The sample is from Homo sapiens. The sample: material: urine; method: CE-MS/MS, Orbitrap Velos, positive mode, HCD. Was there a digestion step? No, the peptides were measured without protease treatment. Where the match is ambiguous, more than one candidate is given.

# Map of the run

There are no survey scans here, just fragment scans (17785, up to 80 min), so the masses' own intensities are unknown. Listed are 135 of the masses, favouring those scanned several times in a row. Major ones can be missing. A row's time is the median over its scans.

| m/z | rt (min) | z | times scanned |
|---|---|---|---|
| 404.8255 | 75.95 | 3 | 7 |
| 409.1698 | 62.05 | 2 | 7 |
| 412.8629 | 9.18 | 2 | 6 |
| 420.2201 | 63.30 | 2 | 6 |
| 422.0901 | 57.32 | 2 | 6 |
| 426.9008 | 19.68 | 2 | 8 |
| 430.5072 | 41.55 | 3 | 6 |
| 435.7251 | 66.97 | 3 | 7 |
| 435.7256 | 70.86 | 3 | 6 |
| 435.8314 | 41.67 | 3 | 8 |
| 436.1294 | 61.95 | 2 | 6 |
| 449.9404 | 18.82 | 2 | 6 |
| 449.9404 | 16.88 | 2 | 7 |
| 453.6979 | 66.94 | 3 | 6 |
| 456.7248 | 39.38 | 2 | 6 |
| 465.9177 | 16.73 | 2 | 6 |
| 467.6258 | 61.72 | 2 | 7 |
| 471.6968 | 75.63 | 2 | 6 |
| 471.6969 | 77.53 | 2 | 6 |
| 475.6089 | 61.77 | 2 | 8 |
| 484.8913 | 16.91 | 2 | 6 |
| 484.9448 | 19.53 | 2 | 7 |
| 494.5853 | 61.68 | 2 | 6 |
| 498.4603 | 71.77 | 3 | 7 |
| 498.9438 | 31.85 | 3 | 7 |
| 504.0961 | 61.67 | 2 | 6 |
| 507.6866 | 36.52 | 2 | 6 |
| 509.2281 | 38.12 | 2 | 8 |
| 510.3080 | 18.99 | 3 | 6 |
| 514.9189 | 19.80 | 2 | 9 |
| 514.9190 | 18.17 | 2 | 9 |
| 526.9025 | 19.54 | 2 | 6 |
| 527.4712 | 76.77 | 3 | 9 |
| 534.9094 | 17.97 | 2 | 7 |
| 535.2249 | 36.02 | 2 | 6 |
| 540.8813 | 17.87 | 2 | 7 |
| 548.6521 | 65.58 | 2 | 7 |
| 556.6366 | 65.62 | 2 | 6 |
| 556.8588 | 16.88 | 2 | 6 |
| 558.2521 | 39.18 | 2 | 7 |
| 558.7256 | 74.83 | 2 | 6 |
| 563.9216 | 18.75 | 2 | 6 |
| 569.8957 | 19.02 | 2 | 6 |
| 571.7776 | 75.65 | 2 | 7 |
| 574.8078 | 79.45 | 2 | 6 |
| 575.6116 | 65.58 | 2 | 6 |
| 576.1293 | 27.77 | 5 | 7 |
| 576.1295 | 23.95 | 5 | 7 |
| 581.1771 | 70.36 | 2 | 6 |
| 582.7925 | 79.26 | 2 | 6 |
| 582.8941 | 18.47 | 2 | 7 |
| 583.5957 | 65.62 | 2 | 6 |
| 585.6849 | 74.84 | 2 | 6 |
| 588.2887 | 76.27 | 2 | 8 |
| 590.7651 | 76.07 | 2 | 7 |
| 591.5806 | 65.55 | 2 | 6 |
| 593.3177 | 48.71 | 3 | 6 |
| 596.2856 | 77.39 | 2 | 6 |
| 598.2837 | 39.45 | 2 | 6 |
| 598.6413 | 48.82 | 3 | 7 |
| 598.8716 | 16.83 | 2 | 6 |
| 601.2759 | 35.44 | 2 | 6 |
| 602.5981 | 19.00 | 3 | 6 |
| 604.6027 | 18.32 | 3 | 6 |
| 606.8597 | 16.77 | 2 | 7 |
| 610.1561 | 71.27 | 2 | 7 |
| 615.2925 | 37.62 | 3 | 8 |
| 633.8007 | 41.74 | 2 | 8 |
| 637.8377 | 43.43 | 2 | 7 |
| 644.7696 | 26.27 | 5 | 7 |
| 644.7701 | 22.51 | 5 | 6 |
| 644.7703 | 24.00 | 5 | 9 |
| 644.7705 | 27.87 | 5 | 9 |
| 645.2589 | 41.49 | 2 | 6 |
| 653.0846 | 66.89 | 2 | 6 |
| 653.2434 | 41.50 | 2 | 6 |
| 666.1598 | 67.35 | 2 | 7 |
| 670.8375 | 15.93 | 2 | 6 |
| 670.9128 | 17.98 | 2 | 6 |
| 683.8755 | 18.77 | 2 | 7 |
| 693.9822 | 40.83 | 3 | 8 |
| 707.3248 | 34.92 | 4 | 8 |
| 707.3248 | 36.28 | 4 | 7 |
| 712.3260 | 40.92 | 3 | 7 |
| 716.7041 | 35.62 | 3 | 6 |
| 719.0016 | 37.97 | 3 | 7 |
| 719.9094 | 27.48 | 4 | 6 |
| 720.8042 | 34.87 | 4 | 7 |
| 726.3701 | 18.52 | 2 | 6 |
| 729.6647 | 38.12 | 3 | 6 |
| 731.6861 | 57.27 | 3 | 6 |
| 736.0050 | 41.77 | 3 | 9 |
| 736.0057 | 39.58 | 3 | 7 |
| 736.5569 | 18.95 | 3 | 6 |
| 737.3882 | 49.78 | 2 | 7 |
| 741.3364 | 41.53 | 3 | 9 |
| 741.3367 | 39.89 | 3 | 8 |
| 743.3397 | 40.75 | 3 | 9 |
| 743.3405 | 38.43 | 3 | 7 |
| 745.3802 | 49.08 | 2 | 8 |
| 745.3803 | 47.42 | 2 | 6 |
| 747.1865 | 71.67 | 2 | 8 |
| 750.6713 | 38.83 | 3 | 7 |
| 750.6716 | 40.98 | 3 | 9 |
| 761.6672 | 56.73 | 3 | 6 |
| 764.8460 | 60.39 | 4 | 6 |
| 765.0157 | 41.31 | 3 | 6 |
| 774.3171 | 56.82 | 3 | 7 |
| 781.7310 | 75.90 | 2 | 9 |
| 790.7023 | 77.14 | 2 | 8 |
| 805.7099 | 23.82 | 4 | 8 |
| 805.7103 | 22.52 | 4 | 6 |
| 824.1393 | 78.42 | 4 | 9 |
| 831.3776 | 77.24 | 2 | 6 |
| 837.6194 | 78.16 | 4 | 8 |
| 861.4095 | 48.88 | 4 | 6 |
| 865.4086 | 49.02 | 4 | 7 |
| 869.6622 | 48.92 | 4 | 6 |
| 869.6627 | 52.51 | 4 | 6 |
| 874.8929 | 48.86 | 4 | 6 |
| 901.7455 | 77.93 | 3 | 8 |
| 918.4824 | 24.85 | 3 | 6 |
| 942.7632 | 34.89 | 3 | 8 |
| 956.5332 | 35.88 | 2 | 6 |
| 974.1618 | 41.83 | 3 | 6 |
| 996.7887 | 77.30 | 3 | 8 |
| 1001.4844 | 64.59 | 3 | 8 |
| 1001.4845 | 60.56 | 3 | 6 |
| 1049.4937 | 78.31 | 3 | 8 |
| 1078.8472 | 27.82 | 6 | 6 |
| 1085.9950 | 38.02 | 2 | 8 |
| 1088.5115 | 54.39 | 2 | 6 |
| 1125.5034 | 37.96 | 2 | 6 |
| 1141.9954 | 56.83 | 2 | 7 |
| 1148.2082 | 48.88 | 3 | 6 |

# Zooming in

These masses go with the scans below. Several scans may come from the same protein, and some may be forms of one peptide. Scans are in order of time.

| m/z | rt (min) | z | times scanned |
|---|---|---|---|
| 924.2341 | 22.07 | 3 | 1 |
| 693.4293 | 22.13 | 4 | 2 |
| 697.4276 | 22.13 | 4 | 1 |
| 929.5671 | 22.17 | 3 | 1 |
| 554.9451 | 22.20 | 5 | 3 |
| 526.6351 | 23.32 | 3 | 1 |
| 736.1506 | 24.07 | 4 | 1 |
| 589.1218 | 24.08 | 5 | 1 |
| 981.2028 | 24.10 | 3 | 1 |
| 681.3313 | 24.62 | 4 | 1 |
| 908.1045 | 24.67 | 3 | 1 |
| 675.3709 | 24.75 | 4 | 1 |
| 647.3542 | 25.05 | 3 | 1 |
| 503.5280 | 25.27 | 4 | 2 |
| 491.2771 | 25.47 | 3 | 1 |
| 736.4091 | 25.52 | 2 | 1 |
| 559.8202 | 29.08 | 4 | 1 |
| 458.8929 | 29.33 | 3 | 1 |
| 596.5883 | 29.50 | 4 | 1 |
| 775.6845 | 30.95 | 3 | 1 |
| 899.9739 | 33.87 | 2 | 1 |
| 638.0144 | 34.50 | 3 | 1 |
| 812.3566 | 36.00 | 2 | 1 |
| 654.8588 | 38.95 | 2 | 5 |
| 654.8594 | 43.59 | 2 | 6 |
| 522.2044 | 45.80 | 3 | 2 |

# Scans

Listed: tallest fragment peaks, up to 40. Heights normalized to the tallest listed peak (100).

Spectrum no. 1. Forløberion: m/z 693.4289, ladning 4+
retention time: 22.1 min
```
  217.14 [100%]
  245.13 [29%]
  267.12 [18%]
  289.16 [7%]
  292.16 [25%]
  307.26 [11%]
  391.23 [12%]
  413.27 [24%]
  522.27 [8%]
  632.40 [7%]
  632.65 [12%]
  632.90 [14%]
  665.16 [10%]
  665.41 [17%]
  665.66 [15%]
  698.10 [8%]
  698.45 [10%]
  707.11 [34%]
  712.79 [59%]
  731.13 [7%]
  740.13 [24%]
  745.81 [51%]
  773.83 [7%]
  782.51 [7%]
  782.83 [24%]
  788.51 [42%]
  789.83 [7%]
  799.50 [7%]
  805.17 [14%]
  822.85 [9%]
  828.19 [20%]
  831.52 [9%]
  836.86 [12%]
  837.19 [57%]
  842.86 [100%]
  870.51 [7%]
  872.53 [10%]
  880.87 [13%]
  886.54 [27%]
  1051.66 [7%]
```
Peak labels:
| m/z | ion |
|---|---|
| 217.14 | a2 |
| 245.13 | b2 |
| 292.16 | int. YK |
| 391.23 | int. YKV |
| 522.27 | int. MYKV |
| 632.40 | y21(4+) |
| 632.65 | y21(4+) isotope |
| 632.90 | y21(4+) 2nd isotope |
| 712.79 | y18(3+) |
| 745.81 | y19(3+) |
| 788.51 | y20(3+) |
| 870.51 | y8-18 |
| 886.54 | y22(3+) |
Best candidate: IMYKVPLIRKKSLRRTLSERGLL
Certainty: 0.90

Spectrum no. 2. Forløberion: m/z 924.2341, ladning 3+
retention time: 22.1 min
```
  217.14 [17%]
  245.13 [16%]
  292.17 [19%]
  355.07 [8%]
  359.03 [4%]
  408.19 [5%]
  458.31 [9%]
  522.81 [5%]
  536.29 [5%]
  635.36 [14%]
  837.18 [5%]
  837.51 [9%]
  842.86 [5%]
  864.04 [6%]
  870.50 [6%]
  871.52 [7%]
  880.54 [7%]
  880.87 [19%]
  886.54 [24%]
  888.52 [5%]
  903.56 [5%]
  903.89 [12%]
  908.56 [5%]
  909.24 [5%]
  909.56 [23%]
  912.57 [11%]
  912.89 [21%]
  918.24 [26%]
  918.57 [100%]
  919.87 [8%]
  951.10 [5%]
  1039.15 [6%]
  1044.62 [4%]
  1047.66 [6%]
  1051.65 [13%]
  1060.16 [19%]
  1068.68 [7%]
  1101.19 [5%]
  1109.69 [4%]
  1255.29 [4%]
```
Peak labels:
| m/z | ion |
|---|---|
| 217.14 | a2 |
| 245.13 | b2 |
| 292.17 | int. YK |
| 408.19 | b3 |
| 458.31 | y4 |
| 522.81 | y9(2+) |
| 536.29 | b4 |
| 635.36 | b5 |
| 864.04 | b14(2+) |
| 870.50 | y8-18 |
| 886.54 | y22(3+) |
| 888.52 | y8 |
| 918.24 | parent-18(3+) |
| 918.57 | parent-17(3+) |
| 1044.62 | y9 |
| 1060.16 | y18-17(2+) |
| 1068.68 | y18(2+) |
| 1109.69 | y19-17(2+) |
| 1255.29 | y21-17(2+) |
Best candidate: IMYKVPLIRKKSLRRTLSERGLL
Certainty: 0.90

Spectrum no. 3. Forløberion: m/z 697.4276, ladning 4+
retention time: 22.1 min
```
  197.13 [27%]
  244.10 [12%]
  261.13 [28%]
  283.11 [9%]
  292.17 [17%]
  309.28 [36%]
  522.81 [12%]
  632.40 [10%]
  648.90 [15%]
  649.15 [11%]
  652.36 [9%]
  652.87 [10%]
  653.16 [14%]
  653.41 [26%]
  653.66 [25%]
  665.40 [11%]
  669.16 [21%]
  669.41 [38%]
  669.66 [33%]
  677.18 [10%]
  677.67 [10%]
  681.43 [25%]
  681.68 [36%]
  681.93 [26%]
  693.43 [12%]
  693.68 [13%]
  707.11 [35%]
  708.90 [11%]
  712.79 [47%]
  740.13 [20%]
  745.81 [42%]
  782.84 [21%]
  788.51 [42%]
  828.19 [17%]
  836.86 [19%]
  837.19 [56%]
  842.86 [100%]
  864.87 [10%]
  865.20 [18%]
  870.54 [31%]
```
Compared with scan 1, the neutral mass is about 15.99 Da heavier. Recurring here: scan 1's y18(3+), y19(3+), y20(3+) and y21(4+). Moved by the same mass: scan 1's b2 to 261.13.
Peak labels:
| m/z | ion |
|---|---|
| 197.13 | b2-64 |
| 261.13 | b2 |
| 522.81 | y9(2+) |
| 632.40 | y21(4+) |
| 669.16 | y22(4+) |
| 669.41 | y22(4+) isotope |
| 669.66 | y22(4+) 2nd isotope |
| 681.43 | parent-64(4+) |
| 681.68 | parent-64(4+) isotope |
| 681.93 | parent-64(4+) 2nd isotope |
| 712.79 | y18(3+) |
| 745.81 | y19(3+) |
| 788.51 | y20(3+) |
| 842.86 | y21(3+) |
Best candidate: IM(ox)YKVPLIRKKSLRRTLSERGLL
Certainty: 0.60

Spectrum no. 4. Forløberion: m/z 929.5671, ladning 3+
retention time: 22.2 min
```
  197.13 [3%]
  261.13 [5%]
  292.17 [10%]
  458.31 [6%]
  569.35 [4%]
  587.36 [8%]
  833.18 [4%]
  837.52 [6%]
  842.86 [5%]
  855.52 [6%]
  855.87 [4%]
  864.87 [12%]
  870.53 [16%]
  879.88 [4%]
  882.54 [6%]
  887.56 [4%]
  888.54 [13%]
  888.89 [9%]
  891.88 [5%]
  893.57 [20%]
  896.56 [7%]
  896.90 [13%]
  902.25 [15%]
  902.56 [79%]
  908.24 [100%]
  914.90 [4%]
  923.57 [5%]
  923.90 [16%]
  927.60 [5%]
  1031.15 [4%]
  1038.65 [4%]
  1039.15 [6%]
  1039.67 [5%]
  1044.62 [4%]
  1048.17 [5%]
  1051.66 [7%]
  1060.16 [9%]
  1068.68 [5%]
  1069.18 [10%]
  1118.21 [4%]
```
Compared with scan 2, this peptide measures about 16.00 Da heavier. Recurring here: that scan's y4, y9 and y18(2+). Moved by the same mass, divided by the ion's charge: that scan's b2 to 261.13, y22(3+) to 891.88.
Peak labels:
| m/z | ion |
|---|---|
| 197.13 | b2-64 |
| 261.13 | b2 |
| 458.31 | y4 |
| 569.35 | y5-18 |
| 587.36 | y5 |
| 842.86 | y21(3+) |
| 891.88 | y22(3+) |
| 908.24 | parent-64(3+) |
| 923.57 | parent-18(3+) |
| 923.90 | parent-17(3+) |
| 1044.62 | y9 |
| 1060.16 | y18-17(2+) |
| 1068.68 | y18(2+) |
| 1069.18 | y18(2+) isotope |
| 1118.21 | y19(2+) |
Best candidate: IM(ox)YKVPLIRKKSLRRTLSERGLL
Certainty: 0.90

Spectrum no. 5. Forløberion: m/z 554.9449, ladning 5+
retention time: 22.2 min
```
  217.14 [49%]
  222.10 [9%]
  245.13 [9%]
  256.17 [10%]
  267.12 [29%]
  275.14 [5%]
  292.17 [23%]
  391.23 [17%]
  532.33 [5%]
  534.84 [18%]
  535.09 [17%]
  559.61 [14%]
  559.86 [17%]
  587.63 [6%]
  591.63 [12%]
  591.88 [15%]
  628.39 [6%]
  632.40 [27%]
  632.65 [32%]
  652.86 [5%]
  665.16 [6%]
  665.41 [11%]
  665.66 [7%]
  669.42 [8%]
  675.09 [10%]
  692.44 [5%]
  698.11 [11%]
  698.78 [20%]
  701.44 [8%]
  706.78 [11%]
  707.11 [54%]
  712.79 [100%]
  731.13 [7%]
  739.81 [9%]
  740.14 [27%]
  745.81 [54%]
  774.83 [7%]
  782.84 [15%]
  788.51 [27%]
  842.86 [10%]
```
The same neutral mass as scan 1, in a different charge state and at about the same time. Recurring here: scan 1's b2, y18(3+), y19(3+) and y20(3+).
Peak labels:
| m/z | ion |
|---|---|
| 217.14 | a2 |
| 245.13 | b2 |
| 391.23 | int. YKV |
| 532.33 | y22(5+) |
| 712.79 | y18(3+) |
| 745.81 | y19(3+) |
| 788.51 | y20(3+) |
| 842.86 | y21(3+) |
Best candidate: IMYKVPLIRKKSLRRTLSERGLL
Certainty: 0.60

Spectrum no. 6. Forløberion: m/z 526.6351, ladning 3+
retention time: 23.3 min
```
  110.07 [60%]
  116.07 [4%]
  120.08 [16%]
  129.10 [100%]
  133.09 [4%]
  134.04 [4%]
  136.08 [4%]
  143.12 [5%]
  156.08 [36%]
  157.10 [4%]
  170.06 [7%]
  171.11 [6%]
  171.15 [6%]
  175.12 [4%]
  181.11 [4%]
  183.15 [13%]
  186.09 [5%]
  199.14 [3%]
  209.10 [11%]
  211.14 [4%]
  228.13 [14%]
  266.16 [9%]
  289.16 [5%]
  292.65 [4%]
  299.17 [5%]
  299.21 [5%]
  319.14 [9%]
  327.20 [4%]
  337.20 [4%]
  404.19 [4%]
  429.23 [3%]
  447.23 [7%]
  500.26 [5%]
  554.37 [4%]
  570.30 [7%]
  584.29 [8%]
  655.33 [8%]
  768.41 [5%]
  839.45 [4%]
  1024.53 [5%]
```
Peak labels:
| m/z | ion |
|---|---|
| 110.07 | imm(H) |
| 136.08 | imm(Y) |
| 156.08 | y1 |
| 211.14 | b2-17 |
| 228.13 | int. VAG |
| 292.65 | y4(2+) |
| 299.17 | int. NAL |
| 319.14 | y2 |
| 327.20 | int. VVAG |
| 337.20 | int. AHK |
| 429.23 | y3-18 |
| 447.23 | y3 |
| 500.26 | int. AHKY |
| 554.37 | b6 |
| 584.29 | y4 |
| 655.33 | y5 |
| 768.41 | y6 |
| 839.45 | y7 |
| 1024.53 | y9 |
Best candidate: KVVAGVANALAHKYH
Certainty: 0.99

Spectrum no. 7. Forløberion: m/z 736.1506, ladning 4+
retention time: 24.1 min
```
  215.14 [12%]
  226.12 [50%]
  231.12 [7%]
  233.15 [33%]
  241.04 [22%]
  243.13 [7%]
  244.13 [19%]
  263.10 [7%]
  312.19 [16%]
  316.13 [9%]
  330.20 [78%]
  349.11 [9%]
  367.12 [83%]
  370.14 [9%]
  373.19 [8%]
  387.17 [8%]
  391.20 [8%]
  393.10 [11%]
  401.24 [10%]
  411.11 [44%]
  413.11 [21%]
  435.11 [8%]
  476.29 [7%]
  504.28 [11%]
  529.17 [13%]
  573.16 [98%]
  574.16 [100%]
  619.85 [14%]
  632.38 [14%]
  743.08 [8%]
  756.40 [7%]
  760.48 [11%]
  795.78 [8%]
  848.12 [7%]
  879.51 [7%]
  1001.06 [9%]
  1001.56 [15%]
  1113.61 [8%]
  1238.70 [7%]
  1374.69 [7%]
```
Peak labels:
| m/z | ion |
|---|---|
| 215.14 | y2-18 |
| 226.12 | b2-18 |
| 233.15 | y2 |
| 244.13 | b2 |
| 312.19 | y3-18 |
| 330.20 | y3 |
| 373.19 | b3-18 |
| 387.17 | int. WEA |
| 391.20 | b3 |
| 401.24 | y4 |
| 476.29 | a4 |
| 504.28 | b4 |
| 619.85 | b10(2+) |
| 632.38 | b5 |
| 760.48 | b6 |
| 879.51 | b7-18 |
| 1001.06 | b16(2+) |
| 1001.56 | b16(2+) isotope |
| 1113.61 | b18(2+) |
| 1238.70 | b10 |
Best candidate: KDFLKKHNLNPARKYFPQWEAPTL
Certainty: 0.90

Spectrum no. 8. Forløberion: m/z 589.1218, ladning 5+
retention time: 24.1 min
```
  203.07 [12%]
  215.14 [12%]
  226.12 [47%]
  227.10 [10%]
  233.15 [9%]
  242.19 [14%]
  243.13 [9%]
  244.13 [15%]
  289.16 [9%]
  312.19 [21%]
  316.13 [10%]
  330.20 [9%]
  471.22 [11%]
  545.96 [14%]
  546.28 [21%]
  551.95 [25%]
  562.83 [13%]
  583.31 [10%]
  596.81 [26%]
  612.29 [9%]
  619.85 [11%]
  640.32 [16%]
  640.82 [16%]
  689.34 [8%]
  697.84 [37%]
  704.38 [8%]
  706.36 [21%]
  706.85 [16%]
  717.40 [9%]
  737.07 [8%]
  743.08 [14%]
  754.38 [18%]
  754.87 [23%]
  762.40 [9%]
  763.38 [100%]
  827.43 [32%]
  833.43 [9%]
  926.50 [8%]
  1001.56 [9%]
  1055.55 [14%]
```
The same neutral mass as scan 7, in a different charge state and at about the same time. The peaks in common include that scan's b2, b10(2+), y2 and y3.
Peak labels:
| m/z | ion |
|---|---|
| 215.14 | y2-18 |
| 226.12 | b2-18 |
| 227.10 | b2-17 |
| 233.15 | y2 |
| 244.13 | b2 |
| 312.19 | y3-18 |
| 330.20 | y3 |
| 562.83 | b9(2+) |
| 619.85 | b10(2+) |
Best candidate: KDFLKKHNLNPARKYFPQWEAPTL
Certainty: 0.60

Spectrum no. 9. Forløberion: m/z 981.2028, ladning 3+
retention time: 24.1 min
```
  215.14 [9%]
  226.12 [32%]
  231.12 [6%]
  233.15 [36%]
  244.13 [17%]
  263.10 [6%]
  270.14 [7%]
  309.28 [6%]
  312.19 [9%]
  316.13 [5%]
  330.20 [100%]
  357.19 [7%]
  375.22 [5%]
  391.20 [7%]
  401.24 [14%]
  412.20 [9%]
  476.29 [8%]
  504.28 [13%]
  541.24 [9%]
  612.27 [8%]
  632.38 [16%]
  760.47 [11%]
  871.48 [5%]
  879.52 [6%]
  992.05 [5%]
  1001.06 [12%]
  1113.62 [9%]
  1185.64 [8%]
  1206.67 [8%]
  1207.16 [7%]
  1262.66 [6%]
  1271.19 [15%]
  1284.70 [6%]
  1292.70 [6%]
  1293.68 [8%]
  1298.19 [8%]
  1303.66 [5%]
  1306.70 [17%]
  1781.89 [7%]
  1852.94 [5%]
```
The same neutral mass as scan 7, at another charge and at about the same time. The peaks in common include scan 7's b4, b5, b6, b16(2+), b18(2+), y2, y3 and y4.
Peak labels:
| m/z | ion |
|---|---|
| 215.14 | y2-18 |
| 226.12 | b2-18 |
| 233.15 | y2 |
| 244.13 | b2 |
| 263.10 | int. DF |
| 270.14 | int. APT |
| 312.19 | y3-18 |
| 316.13 | int. WE |
| 330.20 | y3 |
| 391.20 | b3 |
| 401.24 | y4 |
| 412.20 | int. PQW |
| 476.29 | a4 |
| 504.28 | b4 |
| 541.24 | int. PQWE |
| 612.27 | int. PQWEA |
| 632.38 | b5 |
| 760.47 | b6 |
| 879.52 | b7-18 |
| 992.05 | b16-18(2+) |
| 1001.06 | b16(2+) |
| 1113.62 | b18(2+) |
| 1206.67 | b19(2+) |
| 1262.66 | b20-17(2+) |
| 1271.19 | b20(2+) |
| 1298.19 | b21-17(2+) |
| 1306.70 | b21(2+) |
Best candidate: KDFLKKHNLNPARKYFPQWEAPTL
Certainty: 0.90

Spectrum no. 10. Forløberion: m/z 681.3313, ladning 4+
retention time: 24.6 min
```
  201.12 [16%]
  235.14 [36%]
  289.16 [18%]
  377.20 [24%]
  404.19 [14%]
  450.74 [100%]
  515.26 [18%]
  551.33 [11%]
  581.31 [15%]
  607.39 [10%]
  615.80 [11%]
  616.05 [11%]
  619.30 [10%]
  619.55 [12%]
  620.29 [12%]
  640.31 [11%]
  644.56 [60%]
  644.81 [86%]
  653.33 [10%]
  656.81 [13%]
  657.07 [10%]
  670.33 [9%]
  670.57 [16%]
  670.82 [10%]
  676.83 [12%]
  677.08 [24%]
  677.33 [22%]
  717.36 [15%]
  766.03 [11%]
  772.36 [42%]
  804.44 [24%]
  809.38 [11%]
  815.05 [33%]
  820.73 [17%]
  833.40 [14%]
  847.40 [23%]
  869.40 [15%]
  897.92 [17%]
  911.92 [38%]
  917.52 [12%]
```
Peak labels:
| m/z | ion |
|---|---|
| 235.14 | a2 |
| 450.74 | y7(2+) |
| 515.26 | y8(2+) |
| 581.31 | y5 |
| 615.80 | y20(4+) |
| 616.05 | y20(4+) isotope |
| 644.81 | b11-17(2+) |
| 653.33 | b11(2+) |
| 676.83 | parent-18(4+) |
| 677.08 | parent-17(4+) |
| 677.33 | parent-17(4+) isotope |
| 717.36 | b12(2+) |
| 820.73 | y20(3+) |
| 847.40 | b14(2+) |
| 911.92 | b15(2+) |
Best candidate: VYKGGRERTEEQMEEYRGRTTF
Certainty: 0.90

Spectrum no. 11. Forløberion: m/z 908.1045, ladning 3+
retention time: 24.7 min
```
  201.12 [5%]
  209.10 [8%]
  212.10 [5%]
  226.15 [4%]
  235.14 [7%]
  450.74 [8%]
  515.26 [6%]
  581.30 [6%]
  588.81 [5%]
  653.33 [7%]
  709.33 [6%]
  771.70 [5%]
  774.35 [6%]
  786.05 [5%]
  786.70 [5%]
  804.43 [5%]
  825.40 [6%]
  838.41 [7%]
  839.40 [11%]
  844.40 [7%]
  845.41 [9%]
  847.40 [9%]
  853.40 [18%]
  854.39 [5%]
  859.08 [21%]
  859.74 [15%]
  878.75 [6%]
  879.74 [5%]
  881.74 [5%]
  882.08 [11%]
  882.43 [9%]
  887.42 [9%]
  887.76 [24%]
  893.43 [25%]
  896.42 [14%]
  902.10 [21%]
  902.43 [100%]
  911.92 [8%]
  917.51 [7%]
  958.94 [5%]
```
Same neutral mass as scan 10, at another charge and at about the same time. Shared peaks include scan 10's b11(2+), b14(2+), b15(2+), y5, y7(2+) and y8(2+).
Peak labels:
| m/z | ion |
|---|---|
| 235.14 | a2 |
| 450.74 | y7(2+) |
| 515.26 | y8(2+) |
| 581.30 | y5 |
| 588.81 | b10(2+) |
| 653.33 | b11(2+) |
| 709.33 | y11(2+) |
| 838.41 | b14-18(2+) |
| 847.40 | b14(2+) |
| 902.10 | parent-18(3+) |
| 902.43 | parent-17(3+) |
| 911.92 | b15(2+) |
Best candidate: VYKGGRERTEEQMEEYRGRTTF
Certainty: 0.60

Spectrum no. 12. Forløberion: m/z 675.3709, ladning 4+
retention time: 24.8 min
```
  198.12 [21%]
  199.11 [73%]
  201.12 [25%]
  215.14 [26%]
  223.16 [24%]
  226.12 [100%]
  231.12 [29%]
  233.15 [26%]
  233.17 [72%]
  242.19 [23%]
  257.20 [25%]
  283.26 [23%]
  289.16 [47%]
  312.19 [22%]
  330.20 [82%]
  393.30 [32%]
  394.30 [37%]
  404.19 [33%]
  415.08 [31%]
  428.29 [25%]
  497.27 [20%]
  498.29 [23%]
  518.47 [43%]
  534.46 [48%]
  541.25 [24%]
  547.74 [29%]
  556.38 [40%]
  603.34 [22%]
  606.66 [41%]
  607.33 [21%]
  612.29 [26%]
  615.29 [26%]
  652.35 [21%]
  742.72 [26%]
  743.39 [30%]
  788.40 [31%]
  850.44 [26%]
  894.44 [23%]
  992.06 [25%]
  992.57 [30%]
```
Compared with scan 7, this peptide measures about 243.12 Da lighter. Shared peaks include that scan's y2 and y3. Moved by the same mass, divided by the ion's charge: that scan's b10(2+) to 498.29 (b8(2+) here), b18(2+) to 992.06 (b16(2+) here).
Peak labels:
| m/z | ion |
|---|---|
| 215.14 | y2-18 |
| 233.15 | y2 |
| 312.19 | y3-18 |
| 330.20 | y3 |
| 498.29 | b8(2+) |
| 992.06 | b16(2+) |
Best candidate: FLKKHNLNPARKYFPQWEAPTL
Certainty: 0.60

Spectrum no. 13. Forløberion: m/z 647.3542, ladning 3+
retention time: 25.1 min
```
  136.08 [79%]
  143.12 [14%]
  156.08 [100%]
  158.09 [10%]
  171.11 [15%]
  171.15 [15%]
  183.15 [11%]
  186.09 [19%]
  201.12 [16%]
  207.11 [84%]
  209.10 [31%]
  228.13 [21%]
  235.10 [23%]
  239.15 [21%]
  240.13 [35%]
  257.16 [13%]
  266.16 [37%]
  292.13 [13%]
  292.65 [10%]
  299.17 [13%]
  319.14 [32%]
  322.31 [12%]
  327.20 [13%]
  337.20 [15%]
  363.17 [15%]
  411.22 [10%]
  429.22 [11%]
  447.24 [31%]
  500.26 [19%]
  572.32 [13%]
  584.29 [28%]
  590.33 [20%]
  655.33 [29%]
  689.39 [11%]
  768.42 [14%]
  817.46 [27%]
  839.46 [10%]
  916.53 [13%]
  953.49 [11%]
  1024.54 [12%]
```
Compared with scan 6, this peptide measures about 362.16 Da heavier. Shared peaks include that scan's y2, y3, y4, y4(2+), y5, y6, y7 and y9. Moved by the same mass: that scan's b6 to 916.53 (b9 here).
Peak labels:
| m/z | ion |
|---|---|
| 136.08 | imm(Y) |
| 143.12 | int. VA-28 |
| 156.08 | y1 |
| 158.09 | int. AN-28 |
| 171.11 | int. VA |
| 186.09 | int. AN |
| 207.11 | a2 |
| 209.10 | int. AH |
| 228.13 | int. VAG |
| 235.10 | b2 |
| 257.16 | int. QK |
| 266.16 | int. HK |
| 292.13 | int. YQ |
| 292.65 | y4(2+) |
| 299.17 | int. NAL |
| 319.14 | y2 |
| 327.20 | int. VVAG |
| 337.20 | int. AHK |
| 363.17 | b3 |
| 429.22 | y3-18 |
| 447.24 | y3 |
| 500.26 | int. AHKY |
| 572.32 | b5-18 |
| 584.29 | y4 |
| 590.33 | b5 |
| 655.33 | y5 |
| 689.39 | b6 |
| 768.42 | y6 |
| 817.46 | b8 |
| 839.46 | y7 |
| 916.53 | b9 |
| 953.49 | y8 |
| 1024.54 | y9 |
Best candidate: AYQKVVAGVANALAHKYH
Certainty: 0.99

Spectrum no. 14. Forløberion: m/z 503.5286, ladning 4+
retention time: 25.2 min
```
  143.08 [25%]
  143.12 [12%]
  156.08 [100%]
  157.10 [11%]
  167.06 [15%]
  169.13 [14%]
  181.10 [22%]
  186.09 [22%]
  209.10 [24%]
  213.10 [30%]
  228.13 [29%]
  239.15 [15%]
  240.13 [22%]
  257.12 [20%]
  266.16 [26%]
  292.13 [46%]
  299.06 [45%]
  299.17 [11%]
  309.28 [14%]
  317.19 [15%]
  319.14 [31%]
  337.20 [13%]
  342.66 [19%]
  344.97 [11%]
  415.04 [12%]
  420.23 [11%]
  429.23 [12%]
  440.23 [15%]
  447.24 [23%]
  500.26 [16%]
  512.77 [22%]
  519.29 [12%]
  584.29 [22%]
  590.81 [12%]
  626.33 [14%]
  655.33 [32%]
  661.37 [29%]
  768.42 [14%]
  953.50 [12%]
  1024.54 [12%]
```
Against scan 13, this peptide measures about 71.04 Da heavier. The peaks in common include scan 13's y1, y2, y3, y4, y5, y6, y8 and y9. Moved by the same mass: that scan's b5 to 661.37 (b6 here).
Peak labels:
| m/z | ion |
|---|---|
| 143.08 | b2 |
| 156.08 | y1 |
| 157.10 | int. GV |
| 186.09 | int. AN |
| 209.10 | int. AH |
| 228.13 | int. VAG |
| 257.12 | int. ANA |
| 266.16 | int. HK |
| 292.13 | int. YQ |
| 299.17 | int. NAL |
| 319.14 | y2 |
| 337.20 | int. AHK |
| 420.23 | y7(2+) |
| 429.23 | y3-18 |
| 447.24 | y3 |
| 500.26 | int. AHKY |
| 512.77 | y9(2+) |
| 519.29 | int. YQKV |
| 584.29 | y4 |
| 590.81 | y11(2+) |
| 626.33 | y12(2+) |
| 655.33 | y5 |
| 661.37 | b6 |
| 768.42 | y6 |
| 953.50 | y8 |
| 1024.54 | y9 |
Best candidate: AAYQKVVAGVANALAHKYH
Certainty: 0.99

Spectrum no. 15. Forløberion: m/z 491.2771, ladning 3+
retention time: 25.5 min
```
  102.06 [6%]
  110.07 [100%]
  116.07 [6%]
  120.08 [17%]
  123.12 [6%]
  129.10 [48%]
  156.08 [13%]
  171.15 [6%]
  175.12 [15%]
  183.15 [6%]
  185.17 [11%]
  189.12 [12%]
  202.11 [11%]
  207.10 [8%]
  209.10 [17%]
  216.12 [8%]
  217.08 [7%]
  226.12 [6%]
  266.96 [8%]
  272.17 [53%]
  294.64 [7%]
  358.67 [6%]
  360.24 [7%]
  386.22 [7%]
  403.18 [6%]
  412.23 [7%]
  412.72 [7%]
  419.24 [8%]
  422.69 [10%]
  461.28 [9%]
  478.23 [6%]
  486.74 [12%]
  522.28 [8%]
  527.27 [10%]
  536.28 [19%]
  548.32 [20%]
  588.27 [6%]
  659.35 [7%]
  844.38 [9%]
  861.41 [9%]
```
Peak labels:
| m/z | ion |
|---|---|
| 110.07 | imm(H) |
| 189.12 | y2 |
| 209.10 | b2 |
| 294.64 | b6(2+) |
| 358.67 | b7(2+) |
| 403.18 | b4 |
| 422.69 | b8(2+) |
| 478.23 | b9-17(2+) |
| 486.74 | b9(2+) |
| 527.27 | b10-18(2+) |
| 536.28 | b10(2+) |
| 588.27 | b6 |
| 844.38 | b8 |
Best candidate: HAGHGQQQKVIVVA
Certainty: 0.99

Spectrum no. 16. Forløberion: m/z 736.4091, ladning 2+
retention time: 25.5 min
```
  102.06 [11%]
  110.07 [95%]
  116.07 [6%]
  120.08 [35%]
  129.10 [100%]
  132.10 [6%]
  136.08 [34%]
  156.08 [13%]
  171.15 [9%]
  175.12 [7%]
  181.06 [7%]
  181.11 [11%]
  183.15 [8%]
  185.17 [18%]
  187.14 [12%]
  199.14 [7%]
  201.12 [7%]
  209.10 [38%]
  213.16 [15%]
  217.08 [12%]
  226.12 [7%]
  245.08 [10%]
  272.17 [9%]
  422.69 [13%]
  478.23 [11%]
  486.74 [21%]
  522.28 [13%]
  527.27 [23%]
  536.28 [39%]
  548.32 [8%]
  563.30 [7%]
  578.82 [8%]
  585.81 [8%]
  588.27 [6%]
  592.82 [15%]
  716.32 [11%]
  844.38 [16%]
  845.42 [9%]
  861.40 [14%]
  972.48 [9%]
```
The same neutral mass as scan 15, in a different charge state and at about the same time. The peaks in common include that scan's b2, b6, b8, b8(2+), b9(2+) and b10(2+).
Peak labels:
| m/z | ion |
|---|---|
| 110.07 | imm(H) |
| 171.15 | int. VV-28 |
| 181.11 | a2 |
| 185.17 | int. VI-28 |
| 199.14 | int. VV |
| 209.10 | b2 |
| 213.16 | int. VI |
| 422.69 | b8(2+) |
| 478.23 | b9-17(2+) |
| 486.74 | b9(2+) |
| 527.27 | b10-18(2+) |
| 536.28 | b10(2+) |
| 588.27 | b6 |
| 592.82 | b11(2+) |
| 716.32 | b7 |
| 844.38 | b8 |
| 972.48 | b9 |
Best candidate: HAGHGQQQKVIVVA
Certainty: 0.99

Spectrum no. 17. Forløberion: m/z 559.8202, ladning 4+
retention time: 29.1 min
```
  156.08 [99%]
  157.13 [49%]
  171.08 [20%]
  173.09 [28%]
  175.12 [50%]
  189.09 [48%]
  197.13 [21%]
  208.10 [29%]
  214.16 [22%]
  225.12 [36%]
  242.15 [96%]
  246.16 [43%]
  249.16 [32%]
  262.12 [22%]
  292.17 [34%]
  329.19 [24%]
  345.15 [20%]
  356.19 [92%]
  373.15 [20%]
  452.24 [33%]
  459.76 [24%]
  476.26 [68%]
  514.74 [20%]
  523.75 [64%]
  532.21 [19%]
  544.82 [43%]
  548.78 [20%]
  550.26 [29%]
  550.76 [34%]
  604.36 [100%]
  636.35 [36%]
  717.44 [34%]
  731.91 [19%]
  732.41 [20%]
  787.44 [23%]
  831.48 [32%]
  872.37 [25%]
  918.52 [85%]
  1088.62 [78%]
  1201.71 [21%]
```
Peak labels:
| m/z | ion |
|---|---|
| 173.09 | y2 |
| 214.16 | a2 |
| 225.12 | b2-17 |
| 242.15 | b2 |
| 262.12 | int. GGF |
| 292.17 | int. YK |
| 329.19 | y3 |
| 459.76 | y8(2+) |
| 476.26 | y4 |
| 544.82 | y10(2+) |
| 604.36 | y5 |
| 717.44 | y6 |
| 731.91 | y14(2+) |
| 732.41 | y14(2+) isotope |
| 787.44 | y15-17(2+) |
| 918.52 | y8 |
| 1088.62 | y10 |
| 1201.71 | y11 |
Best candidate: LQIYKQGGFLGLSNIKFRPG
Certainty: 0.99

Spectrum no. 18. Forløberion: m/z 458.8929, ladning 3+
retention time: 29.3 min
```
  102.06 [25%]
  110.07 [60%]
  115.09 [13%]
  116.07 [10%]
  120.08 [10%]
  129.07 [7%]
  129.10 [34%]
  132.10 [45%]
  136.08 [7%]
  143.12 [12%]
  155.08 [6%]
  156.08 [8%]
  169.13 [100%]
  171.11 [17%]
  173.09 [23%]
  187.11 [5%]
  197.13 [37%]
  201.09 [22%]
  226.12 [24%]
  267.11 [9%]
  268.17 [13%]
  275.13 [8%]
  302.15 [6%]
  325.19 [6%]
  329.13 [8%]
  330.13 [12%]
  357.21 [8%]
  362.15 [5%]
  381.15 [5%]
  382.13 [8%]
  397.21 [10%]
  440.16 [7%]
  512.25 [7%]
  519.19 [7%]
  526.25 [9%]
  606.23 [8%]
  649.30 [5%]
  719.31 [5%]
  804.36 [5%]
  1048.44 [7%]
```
Peak labels:
| m/z | ion |
|---|---|
| 102.06 | imm(E) |
| 110.07 | imm(H) |
| 132.10 | y1 |
| 143.12 | int. VA-28 |
| 169.13 | a2 |
| 171.11 | int. VA |
| 173.09 | int. AE-28 |
| 197.13 | b2 |
| 201.09 | int. AE |
| 267.11 | int. HE |
| 268.17 | b3 |
| 275.13 | int. HH |
| 330.13 | int. AEE |
| 381.15 | int. HEN |
| 397.21 | b4 |
| 512.25 | y4 |
| 526.25 | b5 |
| 649.30 | y5 |
| 719.31 | y6-17 |
Best candidate: PVAEELSHHENL
Certainty: 0.99

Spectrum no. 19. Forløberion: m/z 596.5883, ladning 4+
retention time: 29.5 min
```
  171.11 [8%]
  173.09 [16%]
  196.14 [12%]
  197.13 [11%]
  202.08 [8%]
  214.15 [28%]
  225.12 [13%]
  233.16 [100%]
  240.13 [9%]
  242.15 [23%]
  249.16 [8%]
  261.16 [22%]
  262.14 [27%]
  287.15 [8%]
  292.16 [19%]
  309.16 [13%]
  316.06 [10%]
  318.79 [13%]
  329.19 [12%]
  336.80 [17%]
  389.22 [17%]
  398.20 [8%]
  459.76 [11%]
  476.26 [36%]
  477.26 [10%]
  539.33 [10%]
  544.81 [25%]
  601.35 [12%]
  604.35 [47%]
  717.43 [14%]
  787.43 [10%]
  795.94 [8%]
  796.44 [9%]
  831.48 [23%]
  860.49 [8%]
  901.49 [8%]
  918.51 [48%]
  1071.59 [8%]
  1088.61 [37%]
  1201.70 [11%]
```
Compared with scan 17, the neutral mass is about 147.07 Da heavier. The peaks in common include that scan's y4, y5, y6, y8, y8(2+), y10, y10(2+) and y11. Moved by the same mass: that scan's b2 to 389.22 (b3 here).
Peak labels:
| m/z | ion |
|---|---|
| 171.11 | int. LG |
| 173.09 | y2 |
| 202.08 | int. SN |
| 214.15 | int. LQ-28 |
| 233.16 | a2 |
| 242.15 | int. LQ |
| 261.16 | b2 |
| 292.16 | int. YK |
| 329.19 | y3 |
| 389.22 | b3 |
| 459.76 | y8(2+) |
| 476.26 | y4 |
| 544.81 | y10(2+) |
| 601.35 | y11(2+) |
| 604.35 | y5 |
| 717.43 | y6 |
| 787.43 | y15-17(2+) |
| 795.94 | y15(2+) |
| 796.44 | y15(2+) isotope |
| 831.48 | y7 |
| 901.49 | y8-17 |
| 918.51 | y8 |
| 1071.59 | y10-17 |
| 1088.61 | y10 |
| 1201.70 | y11 |
Best candidate: FLQIYKQGGFLGLSNIKFRPG
Certainty: 0.99

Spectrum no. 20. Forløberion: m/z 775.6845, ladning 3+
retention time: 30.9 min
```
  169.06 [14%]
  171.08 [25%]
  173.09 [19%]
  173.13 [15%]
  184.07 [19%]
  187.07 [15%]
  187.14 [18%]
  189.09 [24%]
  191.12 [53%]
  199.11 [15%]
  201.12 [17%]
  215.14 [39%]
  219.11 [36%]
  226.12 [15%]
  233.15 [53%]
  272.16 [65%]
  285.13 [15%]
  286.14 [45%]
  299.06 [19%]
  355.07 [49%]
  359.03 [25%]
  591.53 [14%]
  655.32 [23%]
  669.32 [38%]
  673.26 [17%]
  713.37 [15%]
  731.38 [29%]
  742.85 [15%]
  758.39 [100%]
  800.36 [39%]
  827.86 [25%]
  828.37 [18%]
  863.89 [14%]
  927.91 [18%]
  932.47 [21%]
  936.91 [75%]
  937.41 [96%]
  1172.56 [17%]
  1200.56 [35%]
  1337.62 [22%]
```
Peak labels:
| m/z | ion |
|---|---|
| 191.12 | a2 |
| 215.14 | y2-18 |
| 219.11 | b2 |
| 233.15 | y2 |
| 272.16 | y3-18 |
| 285.13 | int. HF |
| 669.32 | y6 |
| 742.85 | b12(2+) |
| 800.36 | b13(2+) |
| 927.91 | b16-18(2+) |
| 932.47 | b8 |
| 936.91 | b16(2+) |
| 937.41 | b16(2+) isotope |
| 1172.56 | a10 |
| 1200.56 | b10 |
| 1337.62 | b11 |
Best candidate: FANSQDIRHMHFDGTDYGTL
Certainty: 0.90

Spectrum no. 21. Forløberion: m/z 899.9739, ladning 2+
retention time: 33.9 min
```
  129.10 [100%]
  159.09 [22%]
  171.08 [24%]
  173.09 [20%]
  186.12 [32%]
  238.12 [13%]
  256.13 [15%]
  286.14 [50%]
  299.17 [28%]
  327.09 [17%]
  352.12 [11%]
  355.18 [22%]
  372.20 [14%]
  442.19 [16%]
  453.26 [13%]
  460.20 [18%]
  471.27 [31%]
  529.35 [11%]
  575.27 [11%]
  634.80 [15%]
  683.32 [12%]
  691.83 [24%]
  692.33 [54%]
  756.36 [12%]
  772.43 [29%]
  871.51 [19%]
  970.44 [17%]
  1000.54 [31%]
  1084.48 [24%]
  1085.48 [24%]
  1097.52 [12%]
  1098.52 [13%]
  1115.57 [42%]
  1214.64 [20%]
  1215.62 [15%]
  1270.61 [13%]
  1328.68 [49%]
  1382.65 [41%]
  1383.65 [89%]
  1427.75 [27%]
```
Peak labels:
| m/z | ion |
|---|---|
| 159.09 | imm(W) |
| 286.14 | int. EVG |
| 355.18 | b3-17 |
| 372.20 | b3 |
| 453.26 | b4-18 |
| 471.27 | b4 |
| 529.35 | y5 |
| 772.43 | y8 |
| 871.51 | y9 |
| 1000.54 | y10 |
| 1115.57 | y11 |
| 1214.64 | y12 |
| 1270.61 | b12 |
| 1328.68 | y13 |
| 1427.75 | y14 |
Best candidate: WGKVNVDEVGGEALGRL
Certainty: 0.99

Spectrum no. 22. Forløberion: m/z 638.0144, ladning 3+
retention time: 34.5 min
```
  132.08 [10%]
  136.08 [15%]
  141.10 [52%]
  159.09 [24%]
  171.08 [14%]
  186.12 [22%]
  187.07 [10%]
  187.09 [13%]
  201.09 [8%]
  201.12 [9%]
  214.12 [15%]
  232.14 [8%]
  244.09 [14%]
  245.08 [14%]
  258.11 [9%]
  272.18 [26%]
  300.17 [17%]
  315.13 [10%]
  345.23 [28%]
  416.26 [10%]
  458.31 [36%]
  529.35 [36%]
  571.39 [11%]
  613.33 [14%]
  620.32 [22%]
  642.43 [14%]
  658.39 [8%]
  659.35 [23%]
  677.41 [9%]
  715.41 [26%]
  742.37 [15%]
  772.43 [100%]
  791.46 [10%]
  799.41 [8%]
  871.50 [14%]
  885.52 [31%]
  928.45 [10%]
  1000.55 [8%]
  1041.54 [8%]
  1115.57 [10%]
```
Relative to scan 21, the neutral mass is about 113.09 Da heavier. The peaks in common include scan 21's y5, y8, y9, y10 and y11.
Peak labels:
| m/z | ion |
|---|---|
| 159.09 | imm(W) |
| 186.12 | int. GK |
| 187.07 | int. GE |
| 201.09 | int. EA |
| 214.12 | int. VN |
| 244.09 | int. GGE |
| 245.08 | int. DE |
| 258.11 | int. GEA |
| 272.18 | a2 |
| 300.17 | b2 |
| 315.13 | int. GGEA |
| 345.23 | y3 |
| 458.31 | y4 |
| 529.35 | y5 |
| 658.39 | y6 |
| 715.41 | y7 |
| 772.43 | y8 |
| 871.50 | y9 |
| 1000.55 | y10 |
| 1041.54 | b9 |
| 1115.57 | y11 |
Best candidate: LWGKVNVDEVGGEALGRL
Certainty: 0.99

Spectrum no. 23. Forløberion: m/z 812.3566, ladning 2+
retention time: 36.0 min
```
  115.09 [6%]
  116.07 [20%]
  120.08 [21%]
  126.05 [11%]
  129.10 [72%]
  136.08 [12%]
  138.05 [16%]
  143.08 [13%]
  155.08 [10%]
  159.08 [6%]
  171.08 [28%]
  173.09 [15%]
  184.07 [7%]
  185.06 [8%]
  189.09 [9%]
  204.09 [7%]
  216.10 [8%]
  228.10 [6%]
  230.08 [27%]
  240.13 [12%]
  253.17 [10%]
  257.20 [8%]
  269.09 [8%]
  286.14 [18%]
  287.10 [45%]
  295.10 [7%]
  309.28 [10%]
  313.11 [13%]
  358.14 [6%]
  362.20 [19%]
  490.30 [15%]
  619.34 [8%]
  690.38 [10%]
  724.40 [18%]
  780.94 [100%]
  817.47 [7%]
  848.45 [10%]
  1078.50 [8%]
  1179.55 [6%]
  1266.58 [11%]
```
Peak labels:
| m/z | ion |
|---|---|
| 159.08 | y2-18 |
| 216.10 | y3-18 |
| 230.08 | b2 |
| 269.09 | b3-18 |
| 287.10 | b3 |
| 358.14 | b4 |
| 362.20 | y4 |
| 490.30 | y5 |
| 619.34 | y6 |
| 690.38 | y7 |
| 848.45 | y9 |
| 1078.50 | y11 |
| 1179.55 | y12 |
| 1266.58 | y13 |
Best candidate: DNGASTDDSAAEKKGGT
Certainty: 0.99

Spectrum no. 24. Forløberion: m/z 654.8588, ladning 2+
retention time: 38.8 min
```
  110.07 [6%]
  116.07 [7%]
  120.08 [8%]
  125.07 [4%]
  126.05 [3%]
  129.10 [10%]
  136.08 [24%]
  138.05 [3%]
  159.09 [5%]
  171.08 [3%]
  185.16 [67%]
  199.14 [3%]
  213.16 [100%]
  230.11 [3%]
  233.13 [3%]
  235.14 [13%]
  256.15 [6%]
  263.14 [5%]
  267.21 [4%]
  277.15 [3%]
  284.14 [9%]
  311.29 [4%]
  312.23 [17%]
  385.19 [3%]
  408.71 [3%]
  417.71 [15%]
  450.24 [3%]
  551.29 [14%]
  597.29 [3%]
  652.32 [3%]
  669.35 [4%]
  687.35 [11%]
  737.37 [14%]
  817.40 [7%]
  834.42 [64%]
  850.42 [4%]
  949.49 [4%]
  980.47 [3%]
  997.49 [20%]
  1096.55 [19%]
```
Peak labels:
| m/z | ion |
|---|---|
| 120.08 | imm(F) |
| 136.08 | imm(Y) |
| 159.09 | imm(W) |
| 185.16 | a2 |
| 199.14 | int. VV |
| 213.16 | b2 |
| 230.11 | int. TQ |
| 235.14 | int. VY-28 |
| 256.15 | int. PW-28 |
| 263.14 | int. VY |
| 284.14 | int. PW |
| 312.23 | b3 |
| 385.19 | int. PWT |
| 408.71 | y6-18(2+) |
| 417.71 | y6(2+) |
| 450.24 | y3 |
| 551.29 | y4 |
| 669.35 | int. PWTQR |
| 737.37 | y5 |
| 817.40 | y6-17 |
| 834.42 | y6 |
| 980.47 | y7-17 |
| 997.49 | y7 |
| 1096.55 | y8 |
Best candidate: LVVYPWTQRF
Certainty: 0.99

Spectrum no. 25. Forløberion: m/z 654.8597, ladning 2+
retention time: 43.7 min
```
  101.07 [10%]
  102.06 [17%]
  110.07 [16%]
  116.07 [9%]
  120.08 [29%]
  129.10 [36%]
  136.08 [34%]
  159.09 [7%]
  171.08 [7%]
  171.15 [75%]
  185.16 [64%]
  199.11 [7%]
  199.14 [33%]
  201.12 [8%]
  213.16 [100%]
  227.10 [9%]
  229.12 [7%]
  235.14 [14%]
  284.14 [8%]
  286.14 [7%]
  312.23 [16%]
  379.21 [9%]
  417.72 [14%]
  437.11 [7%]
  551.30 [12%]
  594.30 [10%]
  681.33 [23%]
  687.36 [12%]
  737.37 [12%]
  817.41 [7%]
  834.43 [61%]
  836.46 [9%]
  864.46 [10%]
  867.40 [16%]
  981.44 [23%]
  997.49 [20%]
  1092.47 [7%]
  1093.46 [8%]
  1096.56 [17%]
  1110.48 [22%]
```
The same precursor as scan 24, but 5 min later. The peaks in common include that scan's b2, b3, y4, y5, y6, y6(2+), y7 and y8.
Peak labels:
| m/z | ion |
|---|---|
| 101.07 | imm(Q) |
| 120.08 | imm(F) |
| 136.08 | imm(Y) |
| 159.09 | imm(W) |
| 185.16 | a2 |
| 213.16 | b2 |
| 284.14 | int. PW |
| 312.23 | b3 |
| 417.72 | y6(2+) |
| 551.30 | y4 |
| 737.37 | y5 |
| 817.41 | y6-17 |
| 834.43 | y6 |
| 997.49 | y7 |
| 1096.56 | y8 |
Best candidate: LVVYPWTQRF
Certainty: 0.98
Further peaks fit a co-eluting peptide: VVENGESSQGRF [z=2] - b2 199.14, y3 379.21, y5 594.30, y6 681.33, y8 867.40, y9 981.44, y10 1110.48

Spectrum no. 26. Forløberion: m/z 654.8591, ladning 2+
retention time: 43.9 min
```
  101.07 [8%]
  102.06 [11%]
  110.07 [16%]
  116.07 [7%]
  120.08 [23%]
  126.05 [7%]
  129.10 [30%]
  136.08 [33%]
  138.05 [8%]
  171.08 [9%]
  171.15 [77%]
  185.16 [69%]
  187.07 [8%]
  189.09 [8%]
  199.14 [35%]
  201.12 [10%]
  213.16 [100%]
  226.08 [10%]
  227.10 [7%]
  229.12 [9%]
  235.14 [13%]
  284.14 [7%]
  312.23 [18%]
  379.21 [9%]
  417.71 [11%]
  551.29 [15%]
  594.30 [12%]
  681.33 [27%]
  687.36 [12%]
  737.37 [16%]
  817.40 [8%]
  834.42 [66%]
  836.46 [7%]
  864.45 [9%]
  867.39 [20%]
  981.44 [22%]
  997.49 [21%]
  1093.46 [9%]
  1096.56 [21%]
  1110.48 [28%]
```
Same precursor as scan 24, but 5 min later. Recurring here: that scan's b2, b3, y4, y5, y6, y6(2+), y7 and y8.
Peak labels:
| m/z | ion |
|---|---|
| 101.07 | imm(Q) |
| 120.08 | imm(F) |
| 136.08 | imm(Y) |
| 185.16 | a2 |
| 213.16 | b2 |
| 284.14 | int. PW |
| 312.23 | b3 |
| 417.71 | y6(2+) |
| 551.29 | y4 |
| 737.37 | y5 |
| 817.40 | y6-17 |
| 834.42 | y6 |
| 997.49 | y7 |
| 1096.56 | y8 |
Best candidate: LVVYPWTQRF
Certainty: 0.98
Further peaks fit a co-eluting peptide: VVENGESSQGRF [z=2] - b2 199.14, y3 379.21, y5 594.30, y6 681.33, y8 867.39, y9 981.44, y10 1110.48

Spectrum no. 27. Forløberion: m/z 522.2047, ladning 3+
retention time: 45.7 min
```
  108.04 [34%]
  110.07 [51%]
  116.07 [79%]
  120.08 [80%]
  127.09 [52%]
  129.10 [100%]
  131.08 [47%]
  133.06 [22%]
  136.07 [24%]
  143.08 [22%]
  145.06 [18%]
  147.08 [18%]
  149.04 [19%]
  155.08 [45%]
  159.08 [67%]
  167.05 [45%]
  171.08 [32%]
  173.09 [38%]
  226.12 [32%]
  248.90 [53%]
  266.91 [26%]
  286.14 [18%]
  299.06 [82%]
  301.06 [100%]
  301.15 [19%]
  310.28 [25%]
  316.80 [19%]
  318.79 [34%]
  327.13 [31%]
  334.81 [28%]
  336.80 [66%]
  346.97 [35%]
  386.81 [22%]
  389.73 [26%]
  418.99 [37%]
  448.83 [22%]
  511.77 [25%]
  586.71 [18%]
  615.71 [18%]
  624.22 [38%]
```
Peak labels: -
Best candidate: no peptide assigned

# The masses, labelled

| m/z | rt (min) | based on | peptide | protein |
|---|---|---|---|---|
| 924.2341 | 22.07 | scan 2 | IMYKVPLIRKKSLRRTLSERGLL | PGA4 (or a close relative) |
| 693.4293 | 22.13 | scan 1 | IMYKVPLIRKKSLRRTLSERGLL | PGA4 (or a close relative) |
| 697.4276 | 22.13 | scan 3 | IM(ox)YKVPLIRKKSLRRTLSERGLL (uncertain) | PGA4 (or a close relative), if the peptide is right |
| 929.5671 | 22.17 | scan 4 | IM(ox)YKVPLIRKKSLRRTLSERGLL | PGA4 (or a close relative) |
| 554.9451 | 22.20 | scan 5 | IMYKVPLIRKKSLRRTLSERGLL (uncertain) | PGA4 (or a close relative), if the peptide is right |
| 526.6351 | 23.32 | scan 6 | KVVAGVANALAHKYH | HBB (or a close relative) |
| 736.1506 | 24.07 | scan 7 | KDFLKKHNLNPARKYFPQWEAPTL | PGA4 (or a close relative) |
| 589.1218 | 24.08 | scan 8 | KDFLKKHNLNPARKYFPQWEAPTL (uncertain) | PGA4 (or a close relative), if the peptide is right |
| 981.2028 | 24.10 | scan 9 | KDFLKKHNLNPARKYFPQWEAPTL | PGA4 (or a close relative) |
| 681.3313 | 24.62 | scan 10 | VYKGGRERTEEQMEEYRGRTTF | BTN2A1 |
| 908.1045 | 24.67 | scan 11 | VYKGGRERTEEQMEEYRGRTTF (uncertain) | BTN2A1, if the peptide is right |
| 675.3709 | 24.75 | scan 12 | FLKKHNLNPARKYFPQWEAPTL (uncertain) | PGA4 (or a close relative), if the peptide is right |
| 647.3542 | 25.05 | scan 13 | AYQKVVAGVANALAHKYH | HBB (or a close relative) |
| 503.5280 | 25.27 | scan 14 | AAYQKVVAGVANALAHKYH | HBB (or a close relative) |
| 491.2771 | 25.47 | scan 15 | HAGHGQQQKVIVVA | EGF |
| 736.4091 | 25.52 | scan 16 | HAGHGQQQKVIVVA | EGF |
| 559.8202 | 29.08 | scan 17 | LQIYKQGGFLGLSNIKFRPG | MUC1 |
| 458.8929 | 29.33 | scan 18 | PVAEELSHHENL | TWSG1 |
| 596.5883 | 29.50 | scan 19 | FLQIYKQGGFLGLSNIKFRPG | MUC1 |
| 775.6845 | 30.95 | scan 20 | FANSQDIRHMHFDGTDYGTL | EGF |
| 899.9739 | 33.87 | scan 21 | WGKVNVDEVGGEALGRL | HBB (or a close relative) |
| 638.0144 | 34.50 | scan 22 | LWGKVNVDEVGGEALGRL | HBB (or a close relative) |
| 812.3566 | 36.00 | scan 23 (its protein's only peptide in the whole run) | DNGASTDDSAAEKKGGT | PLXDC2 (rests on one peptide) |
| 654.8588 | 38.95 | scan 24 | LVVYPWTQRF | HBB (or a close relative) |
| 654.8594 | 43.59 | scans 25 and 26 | LVVYPWTQRF | HBB (or a close relative) |
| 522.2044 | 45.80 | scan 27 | unlabelled | - |

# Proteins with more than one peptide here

- Scans 1, 2, 4, 7 and 9: 2 peptides of Pepsin A-4 (PGA4, P0DJD7). These scans cover residues 16-62 of its 388 residues. Each could also come from a close relative. Scans 3, 5, 8 and 12 may belong here too.
- Scans 6, 13, 14, 21, 22, 24, 25 and 26: 6 peptides of Hemoglobin subunit beta (HBB, P68871). These scans cover residues 15-42 and 129-147 of its 147 residues. 4 of the peptides could also come from a close relative.
- Scans 15, 16 and 20: 2 peptides of Pro-epidermal growth factor (EGF, P01133). These scans cover residues 487-506 and 1024-1037 of its 1207 residues.
- Scans 17 and 19: 2 peptides of Mucin-1 (MUC1, P15941). These scans cover residues 1077-1097 of its 1255 residues.